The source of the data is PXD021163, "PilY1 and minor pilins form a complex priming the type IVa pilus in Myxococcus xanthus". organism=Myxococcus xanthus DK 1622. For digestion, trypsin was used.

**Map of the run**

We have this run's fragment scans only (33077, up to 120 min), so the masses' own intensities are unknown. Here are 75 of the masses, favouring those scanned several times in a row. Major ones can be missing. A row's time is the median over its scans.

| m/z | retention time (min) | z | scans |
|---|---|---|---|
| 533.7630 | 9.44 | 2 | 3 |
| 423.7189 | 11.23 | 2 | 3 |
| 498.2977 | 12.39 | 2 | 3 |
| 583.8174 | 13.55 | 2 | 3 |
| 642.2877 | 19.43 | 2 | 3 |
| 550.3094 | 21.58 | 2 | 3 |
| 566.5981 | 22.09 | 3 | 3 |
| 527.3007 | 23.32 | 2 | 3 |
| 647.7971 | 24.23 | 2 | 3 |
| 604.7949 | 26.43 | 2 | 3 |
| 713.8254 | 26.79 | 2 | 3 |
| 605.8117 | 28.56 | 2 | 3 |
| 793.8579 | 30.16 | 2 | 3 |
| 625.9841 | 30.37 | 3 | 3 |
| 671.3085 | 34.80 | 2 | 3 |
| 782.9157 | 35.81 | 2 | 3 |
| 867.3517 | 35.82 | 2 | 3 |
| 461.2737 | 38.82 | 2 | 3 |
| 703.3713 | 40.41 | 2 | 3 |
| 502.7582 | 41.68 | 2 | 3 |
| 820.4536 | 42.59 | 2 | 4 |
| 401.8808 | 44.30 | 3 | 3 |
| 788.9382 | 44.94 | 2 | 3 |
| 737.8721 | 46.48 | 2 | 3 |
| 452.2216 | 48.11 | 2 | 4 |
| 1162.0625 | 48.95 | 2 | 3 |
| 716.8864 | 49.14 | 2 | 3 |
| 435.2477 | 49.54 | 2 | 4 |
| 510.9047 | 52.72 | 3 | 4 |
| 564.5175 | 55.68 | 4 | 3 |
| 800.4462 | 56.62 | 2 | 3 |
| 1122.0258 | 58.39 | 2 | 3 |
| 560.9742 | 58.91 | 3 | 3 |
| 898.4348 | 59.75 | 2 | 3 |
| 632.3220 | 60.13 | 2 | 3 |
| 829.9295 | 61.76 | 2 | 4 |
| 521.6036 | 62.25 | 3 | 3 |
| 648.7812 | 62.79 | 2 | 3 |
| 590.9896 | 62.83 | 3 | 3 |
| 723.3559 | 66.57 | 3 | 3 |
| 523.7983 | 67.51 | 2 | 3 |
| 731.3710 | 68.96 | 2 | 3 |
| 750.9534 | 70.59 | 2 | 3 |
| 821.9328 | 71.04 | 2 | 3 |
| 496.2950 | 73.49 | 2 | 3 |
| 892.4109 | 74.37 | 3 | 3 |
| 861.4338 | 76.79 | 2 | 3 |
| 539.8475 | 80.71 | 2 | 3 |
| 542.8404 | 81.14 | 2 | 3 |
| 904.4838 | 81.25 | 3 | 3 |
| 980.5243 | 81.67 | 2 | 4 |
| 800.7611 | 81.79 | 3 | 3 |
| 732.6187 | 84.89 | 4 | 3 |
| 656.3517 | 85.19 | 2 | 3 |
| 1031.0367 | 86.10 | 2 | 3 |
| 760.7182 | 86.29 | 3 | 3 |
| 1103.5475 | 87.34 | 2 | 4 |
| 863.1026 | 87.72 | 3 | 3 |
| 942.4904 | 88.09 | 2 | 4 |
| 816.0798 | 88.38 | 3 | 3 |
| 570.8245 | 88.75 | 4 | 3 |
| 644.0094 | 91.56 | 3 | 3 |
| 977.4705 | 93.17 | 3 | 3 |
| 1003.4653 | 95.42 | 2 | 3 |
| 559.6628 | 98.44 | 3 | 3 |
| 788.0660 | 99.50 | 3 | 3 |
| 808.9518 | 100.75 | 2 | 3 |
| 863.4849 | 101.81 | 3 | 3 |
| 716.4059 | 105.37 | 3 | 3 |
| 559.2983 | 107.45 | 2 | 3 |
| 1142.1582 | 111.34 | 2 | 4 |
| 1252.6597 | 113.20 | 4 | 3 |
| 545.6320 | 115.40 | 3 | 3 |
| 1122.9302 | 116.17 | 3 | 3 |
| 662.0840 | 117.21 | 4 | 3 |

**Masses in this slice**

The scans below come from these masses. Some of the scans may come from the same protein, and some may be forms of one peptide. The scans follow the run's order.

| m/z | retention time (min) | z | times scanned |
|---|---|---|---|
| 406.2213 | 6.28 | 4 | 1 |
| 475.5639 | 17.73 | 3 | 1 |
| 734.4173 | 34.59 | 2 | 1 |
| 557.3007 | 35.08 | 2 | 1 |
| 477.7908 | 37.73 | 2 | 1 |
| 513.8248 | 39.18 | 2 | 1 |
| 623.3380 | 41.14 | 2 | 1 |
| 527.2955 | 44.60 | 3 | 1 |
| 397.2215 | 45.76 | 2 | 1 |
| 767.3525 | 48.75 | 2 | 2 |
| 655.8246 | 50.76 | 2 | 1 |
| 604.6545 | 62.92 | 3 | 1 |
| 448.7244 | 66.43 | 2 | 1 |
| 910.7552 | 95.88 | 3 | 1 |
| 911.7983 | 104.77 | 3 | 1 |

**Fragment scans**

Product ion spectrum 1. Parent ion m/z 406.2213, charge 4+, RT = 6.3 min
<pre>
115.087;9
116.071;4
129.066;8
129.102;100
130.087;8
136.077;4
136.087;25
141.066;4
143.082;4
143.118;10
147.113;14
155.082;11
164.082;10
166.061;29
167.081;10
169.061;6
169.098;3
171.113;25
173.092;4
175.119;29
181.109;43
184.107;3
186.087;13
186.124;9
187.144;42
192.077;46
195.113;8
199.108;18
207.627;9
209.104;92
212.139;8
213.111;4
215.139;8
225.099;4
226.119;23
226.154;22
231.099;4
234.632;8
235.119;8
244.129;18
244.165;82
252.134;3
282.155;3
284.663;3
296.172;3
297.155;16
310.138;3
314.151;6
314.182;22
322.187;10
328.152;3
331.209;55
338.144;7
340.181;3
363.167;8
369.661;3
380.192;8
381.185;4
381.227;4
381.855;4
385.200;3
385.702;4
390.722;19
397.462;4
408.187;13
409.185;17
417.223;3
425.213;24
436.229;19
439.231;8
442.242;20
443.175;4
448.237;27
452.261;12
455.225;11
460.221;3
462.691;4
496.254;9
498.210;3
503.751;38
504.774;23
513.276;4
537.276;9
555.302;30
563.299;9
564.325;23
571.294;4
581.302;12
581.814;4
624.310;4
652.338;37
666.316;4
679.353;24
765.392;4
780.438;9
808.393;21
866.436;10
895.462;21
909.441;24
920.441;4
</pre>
Fragment ions: 147.113: y1 +K, 244.165: y2 +P, 381.227: y3 +H, 452.261: y4 +A, 581.302: y5 +E, 652.338: y6 +A, 780.438: y7 +K, 390.722: y7²⁺, 895.462: y8 +D, 448.237: y8²⁺, 504.774: y9²⁺ +I, 555.302: y10²⁺ +T, 186.124: b2 +KG, 314.182: b3 +Q, 442.242: b4 +Q, 513.276: b5 +A, 129.102: y1-H2O, 130.087: y1-NH3, 226.154: y2-H2O, 563.299: y5-H2O, 282.155: y5-H2O²⁺, 439.231: y8-H2O²⁺, 581.814: y11-H2O²⁺, 169.098: b2-NH3, 296.172: b3-H2O, 297.155: b3-NH3, 425.213: b4-NH3, 213.111: b4-NH3²⁺, 496.254: b5-NH3, 338.144: internal-EAH, 409.185: internal-AEAH
Peptide: KGQQATIDKAEAHPK [0.99]
Protein: PfaD family protein (MXAN_3934, Q1D5F9)
Looks chimeric with: AHPTEDKNFR (3+, m/z 405.54): 175.119: y1, 209.104: b2, 322.187: y2, 436.229: y3, 564.325: y4, 679.353: y5, 808.393: y6, 909.441: y7

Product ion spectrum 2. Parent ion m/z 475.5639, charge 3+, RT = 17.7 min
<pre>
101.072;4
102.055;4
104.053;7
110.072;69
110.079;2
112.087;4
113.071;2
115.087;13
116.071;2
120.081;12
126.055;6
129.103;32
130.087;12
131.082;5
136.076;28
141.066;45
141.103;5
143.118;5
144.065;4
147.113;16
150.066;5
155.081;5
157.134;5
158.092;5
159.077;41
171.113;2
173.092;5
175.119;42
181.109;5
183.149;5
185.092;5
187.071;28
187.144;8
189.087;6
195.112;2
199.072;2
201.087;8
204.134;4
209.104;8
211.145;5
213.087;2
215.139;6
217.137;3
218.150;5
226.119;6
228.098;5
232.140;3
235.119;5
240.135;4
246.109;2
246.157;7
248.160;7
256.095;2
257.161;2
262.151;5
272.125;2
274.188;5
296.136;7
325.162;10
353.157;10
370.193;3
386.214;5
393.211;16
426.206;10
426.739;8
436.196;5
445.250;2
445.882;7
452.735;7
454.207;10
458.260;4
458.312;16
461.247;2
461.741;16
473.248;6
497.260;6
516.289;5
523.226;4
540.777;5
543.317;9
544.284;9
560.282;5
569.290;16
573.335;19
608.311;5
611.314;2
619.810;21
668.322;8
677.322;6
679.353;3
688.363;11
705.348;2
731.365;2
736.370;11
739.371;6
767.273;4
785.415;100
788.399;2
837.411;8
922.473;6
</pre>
Fragment ions: 175.119: y1 +R, 274.188: y2 +V, 458.312: y4 +AI, 573.335: y5 +D, 688.363: y6 +D, 785.415: y7 +P, 393.211: y7²⁺, 922.473: y8 +H, 461.741: y8²⁺, 497.260: y9²⁺ +A, 540.777: y10²⁺ +S, 569.290: y11²⁺ +G, 619.810: y12²⁺ +T, 677.322: y13²⁺ +D, 187.071: b2 +AD, 158.092: y1-NH3, 257.161: y2-NH3, 452.735: y8-H2O²⁺, 560.282: y11-H2O²⁺, 668.322: y13-H2O²⁺, 159.077: a2, 181.109: internal-AH-CO, 185.092: internal-PD-CO, 209.104: internal-AH, 213.087: internal-PD, 228.098: internal-TGS-H2O, 235.119: internal-HP, 246.109: internal-TGS, 296.136: internal-SAH, 353.157: internal-GSAH, 110.072: Imm-H, 112.087: Imm-R-NH3
Peptide: ADTGSAHPDDAIVR [0.99]
Protein: 3-phosphoshikimate 1-carboxyvinyltransferase (MXAN_3520, Q1D6K9)

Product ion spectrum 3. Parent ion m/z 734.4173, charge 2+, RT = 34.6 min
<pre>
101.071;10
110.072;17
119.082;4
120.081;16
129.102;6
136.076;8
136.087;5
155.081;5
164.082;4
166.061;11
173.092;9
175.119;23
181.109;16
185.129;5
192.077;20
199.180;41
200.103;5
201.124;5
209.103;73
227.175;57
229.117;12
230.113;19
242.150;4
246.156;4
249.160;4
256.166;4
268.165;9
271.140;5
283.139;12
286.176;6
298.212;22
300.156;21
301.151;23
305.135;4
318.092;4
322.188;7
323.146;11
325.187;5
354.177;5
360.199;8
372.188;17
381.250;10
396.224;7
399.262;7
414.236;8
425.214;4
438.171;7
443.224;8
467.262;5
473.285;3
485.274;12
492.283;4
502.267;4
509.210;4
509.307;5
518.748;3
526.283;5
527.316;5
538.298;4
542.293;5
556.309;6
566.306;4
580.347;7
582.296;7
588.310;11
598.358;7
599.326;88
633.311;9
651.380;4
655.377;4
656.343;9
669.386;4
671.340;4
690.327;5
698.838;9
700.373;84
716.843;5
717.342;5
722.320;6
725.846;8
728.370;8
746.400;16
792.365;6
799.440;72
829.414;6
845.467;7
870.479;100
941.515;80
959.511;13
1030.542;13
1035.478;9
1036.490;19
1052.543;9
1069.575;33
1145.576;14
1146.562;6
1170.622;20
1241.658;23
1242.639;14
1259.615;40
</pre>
Fragment ions: 175.119: y1 +R, 246.156: y2 +A, 599.326: y6, 700.373: y7 +T, 799.440: y8 +V, 870.479: y9 +A, 941.515: y10 +A, 1069.575: y11 +Q, 1170.622: y12 +T, 1241.658: y13 +A, 227.175: b2 +IL, 298.212: b3 +A, 399.262: b4 +T, 527.316: b5 +Q, 598.358: b6 +A, 582.296: y6-NH3, 1052.543: y11-NH3, 526.283: y11-H2O²⁺, 381.250: b4-H2O, 509.307: b5-H2O, 580.347: b6-H2O, 651.380: b7-H2O, 199.180: a2, 155.081: internal-PG, 173.092: internal-AT, 185.129: internal-LA, 200.103: internal-QA, 201.124: internal-VT, 230.113: internal-TQ, 242.150: internal-AAV, 268.165: internal-LAT-H2O, 271.140: internal-QAA, 283.139: internal-ATQ-H2O, 286.176: internal-LAT, 301.151: internal-ATQ, 354.177: internal-PGAQ, 372.188: internal-ATQA, 414.236: internal-LATQ, 425.214: internal-PGAQA, 101.071: Imm-Q
Peptide: ILATQAAVTPGAQAR [0.99]
Protein: 3-phosphoshikimate 1-carboxyvinyltransferase (MXAN_3520, Q1D6K9)
Looks chimeric with: AHNDANVLC(+57.02)LGQR (2+, m/z 734.37): 209.103: b2, 323.146: b3, 360.199: y3, 438.171: b4, 473.285: y4, 509.210: b5, 633.311: y5, 722.320: b7, 746.400: y6, 845.467: y7, 959.511: y8, 1030.542: y9, 1145.576: y10, 1259.615: y11

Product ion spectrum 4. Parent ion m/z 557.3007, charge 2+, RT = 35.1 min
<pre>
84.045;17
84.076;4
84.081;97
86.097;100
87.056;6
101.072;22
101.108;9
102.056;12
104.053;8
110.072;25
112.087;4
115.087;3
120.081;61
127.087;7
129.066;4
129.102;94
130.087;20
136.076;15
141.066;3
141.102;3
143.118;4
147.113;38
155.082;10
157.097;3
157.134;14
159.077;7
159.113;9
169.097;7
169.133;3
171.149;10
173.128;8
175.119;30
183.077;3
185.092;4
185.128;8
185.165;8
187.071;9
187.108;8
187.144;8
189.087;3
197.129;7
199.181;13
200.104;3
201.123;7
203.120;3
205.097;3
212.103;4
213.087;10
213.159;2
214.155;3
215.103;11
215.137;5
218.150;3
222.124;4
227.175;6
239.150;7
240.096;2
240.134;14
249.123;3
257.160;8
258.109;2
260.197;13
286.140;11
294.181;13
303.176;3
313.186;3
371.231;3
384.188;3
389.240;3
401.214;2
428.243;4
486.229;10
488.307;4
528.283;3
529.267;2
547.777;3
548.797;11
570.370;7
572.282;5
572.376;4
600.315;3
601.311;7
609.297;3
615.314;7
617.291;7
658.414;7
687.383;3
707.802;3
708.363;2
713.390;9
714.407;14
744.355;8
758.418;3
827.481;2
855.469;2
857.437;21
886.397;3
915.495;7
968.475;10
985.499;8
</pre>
Fragment ions: 147.113: y1 +K, 294.181: y2 +F, 528.283: y4 +SF, 615.314: y5 +S, 744.355: y6 +E, 857.437: y7 +L, 985.499: y8 +Q, 257.160: b2 +KQ, 129.102: y1-H2O, 130.087: y1-NH3, 968.475: y8-NH3, 239.150: b2-H2O, 240.134: b2-NH3, 101.108: a1, 84.045: Imm-E-H2O, 84.081: Imm-K-NH3, 86.097: Imm-L/I, 101.072: Imm-Q, 102.056: Imm-E, 120.081: Imm-F
Peptide: KQLESSFFK [0.99]
Protein: PfaD family protein (MXAN_3934, Q1D5F9)

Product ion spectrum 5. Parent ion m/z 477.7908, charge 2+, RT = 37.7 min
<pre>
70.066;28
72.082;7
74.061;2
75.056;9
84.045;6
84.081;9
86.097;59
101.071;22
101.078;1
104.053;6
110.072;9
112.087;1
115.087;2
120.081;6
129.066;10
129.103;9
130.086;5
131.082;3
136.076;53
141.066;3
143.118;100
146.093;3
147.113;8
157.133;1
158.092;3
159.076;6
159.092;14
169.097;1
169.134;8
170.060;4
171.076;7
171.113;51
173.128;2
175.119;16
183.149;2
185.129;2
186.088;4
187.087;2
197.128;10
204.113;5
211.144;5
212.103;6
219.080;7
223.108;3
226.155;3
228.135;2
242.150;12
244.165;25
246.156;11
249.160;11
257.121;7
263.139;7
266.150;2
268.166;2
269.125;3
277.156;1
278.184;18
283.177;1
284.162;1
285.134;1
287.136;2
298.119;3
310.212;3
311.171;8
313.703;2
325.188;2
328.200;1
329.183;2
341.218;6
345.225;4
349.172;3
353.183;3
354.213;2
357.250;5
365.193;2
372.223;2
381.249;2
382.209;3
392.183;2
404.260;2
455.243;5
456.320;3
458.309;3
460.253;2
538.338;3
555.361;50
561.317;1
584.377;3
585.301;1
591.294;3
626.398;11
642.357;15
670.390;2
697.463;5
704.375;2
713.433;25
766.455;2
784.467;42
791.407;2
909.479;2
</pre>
Fragment ions: 175.119: y1 +R, 246.156: y2 +A, 345.225: y3 +V, 458.309: y4 +L, 555.361: y5 +P, 278.184: y5²⁺, 626.398: y6 +A, 313.703: y6²⁺, 713.433: y7 +S, 784.467: y8 +A, 171.113: b2 +GI, 242.150: b3 +A, 329.183: b4 +S, 158.092: y1-NH3, 328.200: y3-NH3, 538.338: y5-NH3, 766.455: y8-H2O, 311.171: b4-H2O, 382.209: b5-H2O, 143.118: a2, 131.082: internal-AS-CO, 141.066: internal-AS-H2O, 157.133: internal-IA-CO, 159.076: internal-AS, 169.097: internal-AP, 183.149: internal-PL-CO, 185.129: internal-IA, 211.144: internal-PL, 310.212: internal-PLV, 381.249: internal-APLV, 70.066: Imm-P, 72.082: Imm-V, 86.097: Imm-L/I, 112.087: Imm-R-NH3
Peptide: GIASAPLVAR [0.99]
Protein: PfaD family protein (MXAN_3934, Q1D5F9)

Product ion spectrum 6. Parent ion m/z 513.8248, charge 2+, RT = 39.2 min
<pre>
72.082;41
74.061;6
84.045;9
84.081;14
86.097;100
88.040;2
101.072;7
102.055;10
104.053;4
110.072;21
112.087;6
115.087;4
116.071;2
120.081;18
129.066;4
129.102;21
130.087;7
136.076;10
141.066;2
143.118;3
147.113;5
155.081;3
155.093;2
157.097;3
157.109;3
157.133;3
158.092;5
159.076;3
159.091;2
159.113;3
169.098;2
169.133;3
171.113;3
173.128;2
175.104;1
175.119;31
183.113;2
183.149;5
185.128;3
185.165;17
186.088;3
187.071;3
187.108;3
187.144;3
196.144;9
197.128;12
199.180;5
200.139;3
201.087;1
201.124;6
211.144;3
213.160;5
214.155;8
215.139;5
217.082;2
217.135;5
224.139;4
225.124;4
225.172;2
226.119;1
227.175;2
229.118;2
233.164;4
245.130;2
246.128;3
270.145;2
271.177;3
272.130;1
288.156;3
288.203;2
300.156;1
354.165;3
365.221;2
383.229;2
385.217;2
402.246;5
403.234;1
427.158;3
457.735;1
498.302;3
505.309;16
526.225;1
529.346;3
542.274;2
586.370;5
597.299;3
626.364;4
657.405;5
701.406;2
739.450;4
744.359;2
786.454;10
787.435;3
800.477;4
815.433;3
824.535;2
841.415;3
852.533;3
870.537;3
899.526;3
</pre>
Fragment ions: 175.119: y1 +R, 288.203: y2 +L, 529.346: y4 +QL, 870.537: y7 +LVE, 498.302: b4, 626.364: b5 +Q, 739.450: b6 +L, 852.533: b7 +L, 157.109: y1-H2O, 158.092: y1-NH3, 271.177: y2-NH3, 824.535: a7, 505.309: precursor-NH3²⁺, 72.082: Imm-V, 84.045: Imm-E-H2O, 86.097: Imm-L/I, 101.072: Imm-Q, 102.055: Imm-E, 112.087: Imm-R-NH3
Peptide: RLVEQLLR [0.98]
Protein: PfaD family protein (MXAN_3934, Q1D5F9)

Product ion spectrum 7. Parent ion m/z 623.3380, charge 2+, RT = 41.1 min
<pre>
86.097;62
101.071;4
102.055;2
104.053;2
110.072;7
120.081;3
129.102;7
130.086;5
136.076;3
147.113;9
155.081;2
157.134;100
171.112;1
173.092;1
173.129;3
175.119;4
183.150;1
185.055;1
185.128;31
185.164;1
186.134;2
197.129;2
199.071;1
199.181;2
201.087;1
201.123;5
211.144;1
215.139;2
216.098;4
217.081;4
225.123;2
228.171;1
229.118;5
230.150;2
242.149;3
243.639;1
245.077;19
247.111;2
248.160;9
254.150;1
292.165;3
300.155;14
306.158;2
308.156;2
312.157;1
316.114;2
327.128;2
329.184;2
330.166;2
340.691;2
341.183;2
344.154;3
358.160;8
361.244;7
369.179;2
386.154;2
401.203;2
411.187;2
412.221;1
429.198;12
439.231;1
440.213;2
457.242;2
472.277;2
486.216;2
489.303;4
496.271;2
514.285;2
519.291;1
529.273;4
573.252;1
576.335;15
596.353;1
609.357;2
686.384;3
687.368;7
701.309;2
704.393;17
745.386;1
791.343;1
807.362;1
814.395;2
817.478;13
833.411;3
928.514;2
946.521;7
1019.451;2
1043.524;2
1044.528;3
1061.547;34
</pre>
Fragment ions: 147.113: y1 +K, 248.160: y2 +T, 361.244: y3 +L, 489.303: y4 +Q, 576.335: y5 +S, 704.393: y6 +Q, 817.478: y7 +I, 946.521: y8 +E, 1061.547: y9 +D, 185.128: b2 +AI, 300.155: b3 +D, 429.198: b4 +E, 129.102: y1-H2O, 130.086: y1-NH3, 230.150: y2-H2O, 472.277: y4-NH3, 686.384: y6-H2O, 687.368: y6-NH3, 928.514: y8-H2O, 1044.528: y9-NH3, 411.187: b4-H2O, 157.134: a2, 401.203: a4, 197.129: internal-LT-H2O, 201.123: internal-ID-CO, 215.139: internal-LT, 216.098: internal-QS, 217.081: internal-DE-CO, 229.118: internal-ID, 242.149: internal-IQ, 245.077: internal-DE, 329.184: internal-IQS, 344.154: internal-QSQ, 358.160: internal-IDE, 457.242: internal-IQSQ, 486.216: internal-DEIQ, 86.097: Imm-L/I, 101.071: Imm-Q, 102.055: Imm-E, 186.134: b2+i
Peptide: AIDEIQSQLTK [0.99]
Protein: PfaD family protein (MXAN_3934, Q1D5F9)

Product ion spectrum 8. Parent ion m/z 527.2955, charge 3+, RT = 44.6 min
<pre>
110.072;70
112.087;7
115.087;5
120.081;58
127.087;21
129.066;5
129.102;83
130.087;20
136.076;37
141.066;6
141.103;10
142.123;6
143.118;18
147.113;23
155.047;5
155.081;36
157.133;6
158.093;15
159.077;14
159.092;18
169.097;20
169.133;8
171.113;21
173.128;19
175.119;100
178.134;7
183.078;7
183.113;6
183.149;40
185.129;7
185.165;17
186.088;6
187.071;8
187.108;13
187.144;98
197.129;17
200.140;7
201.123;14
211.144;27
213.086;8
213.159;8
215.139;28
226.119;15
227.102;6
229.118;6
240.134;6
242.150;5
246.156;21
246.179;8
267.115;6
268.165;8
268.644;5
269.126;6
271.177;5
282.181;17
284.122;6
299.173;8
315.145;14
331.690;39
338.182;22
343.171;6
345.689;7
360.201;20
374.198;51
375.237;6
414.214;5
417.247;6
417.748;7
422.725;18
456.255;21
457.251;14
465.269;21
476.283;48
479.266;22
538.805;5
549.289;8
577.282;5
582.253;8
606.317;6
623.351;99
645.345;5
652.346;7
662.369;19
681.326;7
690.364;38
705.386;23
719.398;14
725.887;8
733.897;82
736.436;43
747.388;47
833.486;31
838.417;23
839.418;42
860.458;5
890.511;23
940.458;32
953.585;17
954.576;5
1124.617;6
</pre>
Fragment ions: 175.119: y1 +R, 375.237: y3 +SL, 476.283: y4 +T, 623.351: y5 +F, 736.436: y6 +L, 833.486: y7 +P, 417.247: y7²⁺, 890.511: y8 +G, 1124.617: y10 +PH, 705.386: y12²⁺ +ER, 733.897: y13²⁺ +G, 171.113: b2 +LG, 456.255: b4 +ER, 690.364: b6 +PH, 345.689: b6²⁺, 747.388: b7 +G, 374.198: b7²⁺, 422.725: b8²⁺ +P, 479.266: b9²⁺ +L, 158.093: y1-NH3, 271.177: y2-NH3, 606.317: y5-NH3, 268.644: b5-NH3²⁺, 414.214: b8-NH3²⁺, 143.118: a2, 662.369: a6, 719.398: a7, 127.087: internal-GP-CO, 155.081: internal-GP, 159.077: internal-GE-CO, 173.128: internal-SL-CO, 183.113: internal-SL-H2O, 183.149: internal-PL-CO, 187.071: internal-GE, 201.123: internal-SL, 211.144: internal-PL, 268.165: internal-GPL, 343.171: internal-GER, 110.072: Imm-H, 112.087: Imm-R-NH3, 120.081: Imm-F
Peptide: LGERPHGPLFTSLR [0.99]
Protein: 3-phosphoshikimate 1-carboxyvinyltransferase (MXAN_3520, Q1D6K9)

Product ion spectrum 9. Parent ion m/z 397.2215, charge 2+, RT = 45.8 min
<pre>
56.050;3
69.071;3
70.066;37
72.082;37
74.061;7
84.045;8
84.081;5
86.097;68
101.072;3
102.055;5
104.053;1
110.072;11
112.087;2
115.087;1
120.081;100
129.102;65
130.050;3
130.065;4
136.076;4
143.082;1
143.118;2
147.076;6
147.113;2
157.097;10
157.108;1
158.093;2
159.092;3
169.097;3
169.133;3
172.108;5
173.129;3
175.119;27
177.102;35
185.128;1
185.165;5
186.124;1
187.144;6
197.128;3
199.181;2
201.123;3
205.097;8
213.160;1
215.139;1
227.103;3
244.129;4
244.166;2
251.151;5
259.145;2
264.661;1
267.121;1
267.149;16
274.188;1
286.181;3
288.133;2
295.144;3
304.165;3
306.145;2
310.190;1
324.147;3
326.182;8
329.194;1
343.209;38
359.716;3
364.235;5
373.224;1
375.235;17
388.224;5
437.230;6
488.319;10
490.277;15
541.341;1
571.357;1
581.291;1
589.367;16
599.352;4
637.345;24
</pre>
Fragment ions: 175.119: y1 +R, 343.209: y3 +PA, 490.277: y4 +F, 637.345: y5 +F, 157.097: b2 +GV, 304.165: b3 +F, 157.108: y1-H2O, 158.093: y1-NH3, 326.182: y3-NH3, 129.102: a2, 169.097: internal-PA, 267.149: internal-FF-CO, 295.144: internal-FF, 70.066: Imm-P, 72.082: Imm-V, 112.087: Imm-R-NH3, 120.081: Imm-F
Peptide: GVFFPAR [0.95]
Protein: PfaD family protein (MXAN_3934, Q1D5F9)
Looks chimeric with: GFTLTVR (2+, m/z 397.23): 205.097: b2, 274.188: y2, 306.145: b3, 375.235: y3, 488.319: y4, 589.367: y5

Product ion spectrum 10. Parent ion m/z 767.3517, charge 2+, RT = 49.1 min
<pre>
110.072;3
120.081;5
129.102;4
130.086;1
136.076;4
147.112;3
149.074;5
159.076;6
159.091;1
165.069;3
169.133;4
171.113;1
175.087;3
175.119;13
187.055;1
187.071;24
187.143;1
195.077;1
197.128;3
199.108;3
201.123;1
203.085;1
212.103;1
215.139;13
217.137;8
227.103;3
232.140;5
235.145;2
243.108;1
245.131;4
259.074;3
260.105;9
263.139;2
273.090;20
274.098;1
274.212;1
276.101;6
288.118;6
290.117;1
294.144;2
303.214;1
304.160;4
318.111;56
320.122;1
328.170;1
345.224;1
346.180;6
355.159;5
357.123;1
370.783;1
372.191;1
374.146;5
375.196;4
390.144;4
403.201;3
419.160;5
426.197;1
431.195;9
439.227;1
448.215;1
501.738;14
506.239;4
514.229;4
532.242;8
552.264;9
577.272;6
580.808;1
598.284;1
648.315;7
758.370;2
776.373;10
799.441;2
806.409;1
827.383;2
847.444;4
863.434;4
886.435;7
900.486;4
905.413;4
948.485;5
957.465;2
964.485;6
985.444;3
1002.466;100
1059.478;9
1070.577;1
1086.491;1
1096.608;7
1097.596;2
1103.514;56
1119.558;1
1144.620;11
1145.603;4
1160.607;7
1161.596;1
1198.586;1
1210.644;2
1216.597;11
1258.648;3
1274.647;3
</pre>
Fragment ions: 175.119: y1 +R, 304.160: y2 +E, 375.196: y3 +A, 506.239: y4 +M, 577.272: y5 +A, 648.315: y6 +A, 776.373: y7 +Q, 905.413: y8 +E, 1002.466: y9 +P, 501.738: y9²⁺, 1103.514: y10 +T, 552.264: y10²⁺, 1216.597: y11 +I, 187.071: b2 +DA, 318.111: b3 +M, 431.195: b4 +I, 532.242: b5 +T, 985.444: y9-NH3, 1086.491: y10-NH3, 1198.586: y11-H2O, 514.229: b5-H2O, 159.076: a2, 290.117: a3, 403.201: a4, 171.113: internal-TP-CO, 187.143: internal-IT-CO, 197.128: internal-IT-H2O, 199.108: internal-TP, 203.085: internal-AM, 215.139: internal-IT, 217.137: internal-MI-CO, 227.103: internal-PE, 245.131: internal-MI, 328.170: internal-MIT-H2O, 346.180: internal-MIT, 355.159: internal-PEQ, 426.197: internal-PEQA
Peptide: DAMITPEQAAMAER [0.90]
Protein: PfaD family protein (MXAN_3934, Q1D5F9)

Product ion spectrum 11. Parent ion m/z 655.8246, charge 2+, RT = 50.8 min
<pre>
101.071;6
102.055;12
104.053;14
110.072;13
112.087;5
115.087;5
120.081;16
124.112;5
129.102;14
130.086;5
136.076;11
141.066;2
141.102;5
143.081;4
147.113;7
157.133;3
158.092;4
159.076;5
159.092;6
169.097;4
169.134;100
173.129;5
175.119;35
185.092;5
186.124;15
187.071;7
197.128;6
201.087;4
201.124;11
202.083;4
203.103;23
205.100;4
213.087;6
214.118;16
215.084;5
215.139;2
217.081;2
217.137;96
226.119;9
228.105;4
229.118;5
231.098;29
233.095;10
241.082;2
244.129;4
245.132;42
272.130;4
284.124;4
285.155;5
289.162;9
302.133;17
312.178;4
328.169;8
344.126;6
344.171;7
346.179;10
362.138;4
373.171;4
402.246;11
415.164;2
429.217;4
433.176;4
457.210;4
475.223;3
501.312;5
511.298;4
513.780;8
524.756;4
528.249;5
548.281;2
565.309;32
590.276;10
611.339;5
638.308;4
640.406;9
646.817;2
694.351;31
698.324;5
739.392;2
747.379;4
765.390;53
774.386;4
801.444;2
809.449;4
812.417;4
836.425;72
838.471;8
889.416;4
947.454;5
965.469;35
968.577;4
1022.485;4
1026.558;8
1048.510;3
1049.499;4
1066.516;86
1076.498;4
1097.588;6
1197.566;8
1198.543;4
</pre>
Fragment ions: 175.119: y1 +R, 289.162: y2 +N, 402.246: y3 +L, 565.309: y4 +Y, 694.351: y5 +E, 765.390: y6 +A, 836.425: y7 +A, 965.469: y8 +E, 1066.516: y9 +T, 1197.566: y10 +M, 245.132: b2 +LM, 346.179: b3 +T, 475.223: b4 +E, 1022.485: b9, 158.092: y1-NH3, 548.281: y4-NH3, 747.379: y6-H2O, 947.454: y8-H2O, 1048.510: y9-H2O, 1049.499: y9-NH3, 524.756: y9-H2O²⁺, 590.276: y10-H2O²⁺, 328.169: b3-H2O, 457.210: b4-H2O, 528.249: b5-H2O, 217.137: a2, 646.817: precursor-H2O²⁺, 115.087: internal-AA-CO, 143.081: internal-AA, 201.087: internal-EA, 203.103: internal-TE-CO, 205.100: internal-MT-CO, 213.087: internal-TE-H2O, 215.084: internal-MT-H2O, 231.098: internal-TE, 233.095: internal-MT, 284.124: internal-TEA-H2O, 302.133: internal-TEA, 344.126: internal-MTE-H2O, 362.138: internal-MTE, 373.171: internal-TEAA, 433.176: internal-MTEA, 102.055: Imm-E, 104.053: Imm-M, 112.087: Imm-R-NH3, 136.076: Imm-Y
Peptide: LMTEAAEYLNR [0.99]
Protein: PfaD family protein (MXAN_3934, Q1D5F9)
Looks chimeric with: NVAPQNLENALK (2+, m/z 655.86): 147.113: y1, 214.118: b2, 285.155: b3, 801.444: y7, 1026.558: y9, 1097.588: y10

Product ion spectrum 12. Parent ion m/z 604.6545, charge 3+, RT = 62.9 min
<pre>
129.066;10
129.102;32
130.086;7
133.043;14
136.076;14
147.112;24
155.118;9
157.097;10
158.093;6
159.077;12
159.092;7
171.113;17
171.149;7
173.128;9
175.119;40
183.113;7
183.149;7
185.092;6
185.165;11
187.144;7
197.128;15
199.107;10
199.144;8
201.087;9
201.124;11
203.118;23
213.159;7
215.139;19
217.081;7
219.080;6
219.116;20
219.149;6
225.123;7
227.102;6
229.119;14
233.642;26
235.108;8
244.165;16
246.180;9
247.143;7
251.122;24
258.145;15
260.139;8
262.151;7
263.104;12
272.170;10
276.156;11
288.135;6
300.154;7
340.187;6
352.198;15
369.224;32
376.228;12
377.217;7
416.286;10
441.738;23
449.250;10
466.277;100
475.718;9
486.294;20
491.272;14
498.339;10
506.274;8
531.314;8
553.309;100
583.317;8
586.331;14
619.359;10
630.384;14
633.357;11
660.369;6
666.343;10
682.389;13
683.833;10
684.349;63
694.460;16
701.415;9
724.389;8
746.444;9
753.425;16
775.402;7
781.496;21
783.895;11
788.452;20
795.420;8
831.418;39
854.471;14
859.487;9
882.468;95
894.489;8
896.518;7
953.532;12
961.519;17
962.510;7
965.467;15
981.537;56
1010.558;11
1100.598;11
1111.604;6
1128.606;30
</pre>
Fragment ions: 175.119: y1 +R, 272.170: y2 +P, 369.224: y3 +P, 466.277: y4 +P, 233.642: y4²⁺, 553.309: y5 +S, 684.349: y6 +M, 831.418: y7 +F, 201.124: b2 +LS, 583.317: b5 +RPE, 682.389: b6 +V, 753.425: b7 +A, 377.217: b7²⁺, 882.468: b8 +E, 441.738: b8²⁺, 981.537: b9 +V, 491.272: b9²⁺, 1128.606: b10 +F, 158.093: y1-NH3, 352.198: y3-NH3, 449.250: y4-NH3, 666.343: y6-H2O, 183.113: b2-H2O, 173.128: a2, 854.471: a8, 157.097: internal-SP-CO, 171.113: internal-VA, 185.092: internal-SP, 199.107: internal-PE-CO, 201.087: internal-AE, 219.080: internal-MS, 219.149: internal-VF-CO, 227.102: internal-PE, 229.119: internal-EV, 247.143: internal-VF, 300.154: internal-EVA
Peptide: LSRPEVAEVFMSPPPR [0.99]
Protein: PfaD family protein (MXAN_3934, Q1D5F9)
Looks chimeric with: FDVSDSAAC(+57.02)ASAVDGIVK (3+, m/z 604.62): 147.112: y1, 246.180: y2, 263.104: b2, 416.286: y4, 531.314: y5, 630.384: y6, 701.415: y7, 788.452: y8, 859.487: y9

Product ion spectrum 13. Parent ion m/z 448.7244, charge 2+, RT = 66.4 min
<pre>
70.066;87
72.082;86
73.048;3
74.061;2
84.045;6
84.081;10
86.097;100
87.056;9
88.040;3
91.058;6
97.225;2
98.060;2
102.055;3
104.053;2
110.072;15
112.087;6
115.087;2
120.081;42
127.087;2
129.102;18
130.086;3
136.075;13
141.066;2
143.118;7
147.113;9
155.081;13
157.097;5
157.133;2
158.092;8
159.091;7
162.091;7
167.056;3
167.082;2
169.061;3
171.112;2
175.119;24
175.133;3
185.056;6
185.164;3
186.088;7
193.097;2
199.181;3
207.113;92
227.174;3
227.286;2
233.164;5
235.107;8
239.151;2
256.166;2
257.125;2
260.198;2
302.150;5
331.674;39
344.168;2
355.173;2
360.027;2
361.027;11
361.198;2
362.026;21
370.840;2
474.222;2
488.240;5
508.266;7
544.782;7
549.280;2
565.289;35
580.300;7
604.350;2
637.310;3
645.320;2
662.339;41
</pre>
Fragment ions: 175.119: y1 +R, 361.198: y2 +W, 508.266: y3 +F, 565.289: y4 +G, 662.339: y5 +P, 331.674: y5²⁺, 235.107: b2 +SF, 158.092: y1-NH3, 344.168: y2-NH3, 207.113: a2, 127.087: internal-PG-CO, 155.081: internal-PG, 302.150: internal-FPG, 70.066: Imm-P, 112.087: Imm-R-NH3, 120.081: Imm-F, 159.091: Imm-W
Peptide: SFPGFWR [0.99]
Protein: 3-phosphoshikimate 1-carboxyvinyltransferase (MXAN_3520, Q1D6K9)

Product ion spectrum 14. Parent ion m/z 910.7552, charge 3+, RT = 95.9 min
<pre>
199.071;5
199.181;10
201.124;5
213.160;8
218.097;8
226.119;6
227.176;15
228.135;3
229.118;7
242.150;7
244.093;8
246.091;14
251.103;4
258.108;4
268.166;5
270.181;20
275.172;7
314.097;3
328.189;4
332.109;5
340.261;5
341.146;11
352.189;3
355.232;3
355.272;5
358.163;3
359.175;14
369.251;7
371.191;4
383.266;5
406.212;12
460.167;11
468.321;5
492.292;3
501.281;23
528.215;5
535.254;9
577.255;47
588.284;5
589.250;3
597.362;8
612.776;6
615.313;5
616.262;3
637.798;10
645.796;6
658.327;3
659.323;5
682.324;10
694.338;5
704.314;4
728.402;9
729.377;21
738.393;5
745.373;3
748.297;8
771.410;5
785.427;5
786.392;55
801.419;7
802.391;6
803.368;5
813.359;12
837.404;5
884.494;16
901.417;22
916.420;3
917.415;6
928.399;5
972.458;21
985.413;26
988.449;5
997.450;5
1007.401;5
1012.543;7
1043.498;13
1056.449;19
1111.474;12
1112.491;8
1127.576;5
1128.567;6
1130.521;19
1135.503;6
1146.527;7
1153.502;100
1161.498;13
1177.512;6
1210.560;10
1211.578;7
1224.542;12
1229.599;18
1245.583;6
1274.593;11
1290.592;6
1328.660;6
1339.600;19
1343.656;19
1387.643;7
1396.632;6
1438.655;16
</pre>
Fragment ions: 275.172: y3 +GAK, 406.212: y4 +M, 535.254: y5 +E, 682.324: y6 +F, 813.359: y7 +M, 928.399: y8 +D, 985.413: y9 +G, 1056.449: y10 +A, 1153.502: y11 +P, 577.255: y11²⁺, 1224.542: y12 +A, 612.776: y12²⁺, 227.176: b2 +LL, 340.261: b3 +L, 468.321: b4 +Q, 597.362: b5 +E, 728.402: b6 +M, 785.427: b7 +G, 884.494: b8 +V, 1012.543: b9 +Q, 1127.576: b10 +D, 1343.656: b12 +TD, 201.124: y2-NH3, 1135.503: y11-H2O, 199.181: a2, 226.119: internal-PAG, 244.093: internal-AGD, 314.097: internal-DTD-H2O, 332.109: internal-DTD, 341.146: internal-PAGD, 355.232: internal-LLQ, 371.191: internal-LQE, 460.167: internal-QDTD
Peptide: LLLQEMGVQDTDYAPAGDMFEMGAK [0.99]
Protein: PfaD family protein (MXAN_3934, Q1D5F9)

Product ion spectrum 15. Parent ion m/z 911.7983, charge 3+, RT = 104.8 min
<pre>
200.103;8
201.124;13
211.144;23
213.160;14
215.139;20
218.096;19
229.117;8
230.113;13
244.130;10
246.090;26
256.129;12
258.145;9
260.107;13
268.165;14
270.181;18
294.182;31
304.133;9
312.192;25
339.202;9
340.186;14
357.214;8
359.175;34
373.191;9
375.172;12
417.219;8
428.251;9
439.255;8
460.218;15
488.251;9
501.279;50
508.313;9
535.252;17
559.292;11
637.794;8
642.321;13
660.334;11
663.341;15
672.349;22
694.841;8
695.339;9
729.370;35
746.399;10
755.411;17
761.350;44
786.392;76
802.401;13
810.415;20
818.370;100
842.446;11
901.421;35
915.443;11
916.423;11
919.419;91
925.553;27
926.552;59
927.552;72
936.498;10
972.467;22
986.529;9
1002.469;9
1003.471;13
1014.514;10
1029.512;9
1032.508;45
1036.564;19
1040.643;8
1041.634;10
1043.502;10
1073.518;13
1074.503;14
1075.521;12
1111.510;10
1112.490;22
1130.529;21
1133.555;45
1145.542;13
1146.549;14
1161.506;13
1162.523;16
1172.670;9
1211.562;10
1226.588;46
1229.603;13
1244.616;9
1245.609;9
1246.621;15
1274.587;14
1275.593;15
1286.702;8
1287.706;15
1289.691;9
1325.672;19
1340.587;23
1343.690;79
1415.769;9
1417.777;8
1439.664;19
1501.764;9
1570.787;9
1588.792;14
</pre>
Fragment ions: 535.252: y4, 761.350: y6 +PE, 818.370: y7 +G, 919.419: y8 +T, 460.218: y8²⁺, 1133.555: y10 +TL, 1246.621: y11 +L, 1343.690: y12 +P, 672.349: y12²⁺, 1501.764: y14 +GT, 1588.792: y15 +S, 417.219: b4, 488.251: b5 +A, 559.292: b6 +A, 660.334: b7 +T, 1032.508: b10 +LC(+57.02)V, 258.145: y2-H2O, 357.214: y3-H2O, 901.421: y8-H2O, 1229.603: y11-NH3, 1325.672: y12-H2O, 663.341: y12-H2O²⁺, 1570.787: y15-H2O, 786.392: y15-NH3²⁺, 842.446: y16-H2O²⁺, 972.467: y18-NH3²⁺, 642.321: b7-H2O, 755.411: b8-H2O, 915.443: b9-H2O, 1014.514: b10-H2O, 201.124: internal-LS, 211.144: internal-PL, 213.160: internal-VL, 215.139: internal-TL, 229.117: internal-VE, 244.130: internal-TAA, 256.129: internal-GTP, 260.107: internal-C(+57.02)V, 294.182: internal-TPL-H2O, 304.133: internal-AMT, 312.192: internal-TPL, 373.191: internal-LC(+57.02)V, 375.172: internal-TLC(+57.02)
Peptide: LAMTAATLC(+57.02)VLSGTPLTLTGPEC(+57.02)VEK [0.99]
Protein: 3-phosphoshikimate 1-carboxyvinyltransferase (MXAN_3520, Q1D6K9)

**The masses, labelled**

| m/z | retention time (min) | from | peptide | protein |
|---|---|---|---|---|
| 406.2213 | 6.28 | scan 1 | KGQQATIDKAEAHPK | PfaD family protein (Q1D5F9) |
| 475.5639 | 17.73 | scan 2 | ADTGSAHPDDAIVR | 3-phosphoshikimate 1-carboxyvinyltransferase (Q1D6K9) |
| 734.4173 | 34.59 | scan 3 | ILATQAAVTPGAQAR | 3-phosphoshikimate 1-carboxyvinyltransferase (Q1D6K9) |
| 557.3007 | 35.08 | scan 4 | KQLESSFFK | PfaD family protein (Q1D5F9) |
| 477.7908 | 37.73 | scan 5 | GIASAPLVAR | PfaD family protein (Q1D5F9) |
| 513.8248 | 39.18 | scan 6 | RLVEQLLR | PfaD family protein (Q1D5F9) |
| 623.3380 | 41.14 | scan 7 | AIDEIQSQLTK | PfaD family protein (Q1D5F9) |
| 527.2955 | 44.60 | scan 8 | LGERPHGPLFTSLR | 3-phosphoshikimate 1-carboxyvinyltransferase (Q1D6K9) |
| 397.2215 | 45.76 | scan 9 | GVFFPAR | PfaD family protein (Q1D5F9) |
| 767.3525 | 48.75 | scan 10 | DAMITPEQAAMAER | PfaD family protein (Q1D5F9) |
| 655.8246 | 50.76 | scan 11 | LMTEAAEYLNR | PfaD family protein (Q1D5F9) |
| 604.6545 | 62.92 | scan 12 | LSRPEVAEVFMSPPPR | PfaD family protein (Q1D5F9) |
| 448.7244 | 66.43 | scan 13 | SFPGFWR | 3-phosphoshikimate 1-carboxyvinyltransferase (Q1D6K9) |
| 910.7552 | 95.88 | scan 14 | LLLQEMGVQDTDYAPAGDMFEMGAK | PfaD family protein (Q1D5F9) |
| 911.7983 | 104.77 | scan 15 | LAMTAATLC(+57.02)VLSGTPLTLTGPEC(+57.02)VEK | 3-phosphoshikimate 1-carboxyvinyltransferase (Q1D6K9) |

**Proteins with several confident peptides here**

- Scans 1, 4, 5, 6, 7, 9, 10, 11, 12 and 14: 10 peptides of PfaD family protein (MXAN_3934, Q1D5F9). These scans cover residues 58-67, 90-100, 171-208, 299-323, 330-336, 359-367, 384-398 and 462-472 of its 485 residues.
- Scans 2, 3, 8, 13 and 15: 5 peptides of 3-phosphoshikimate 1-carboxyvinyltransferase (MXAN_3520, Q1D6K9). These scans cover residues 91-105, 112-125, 260-273 and 385-417 of its 430 residues.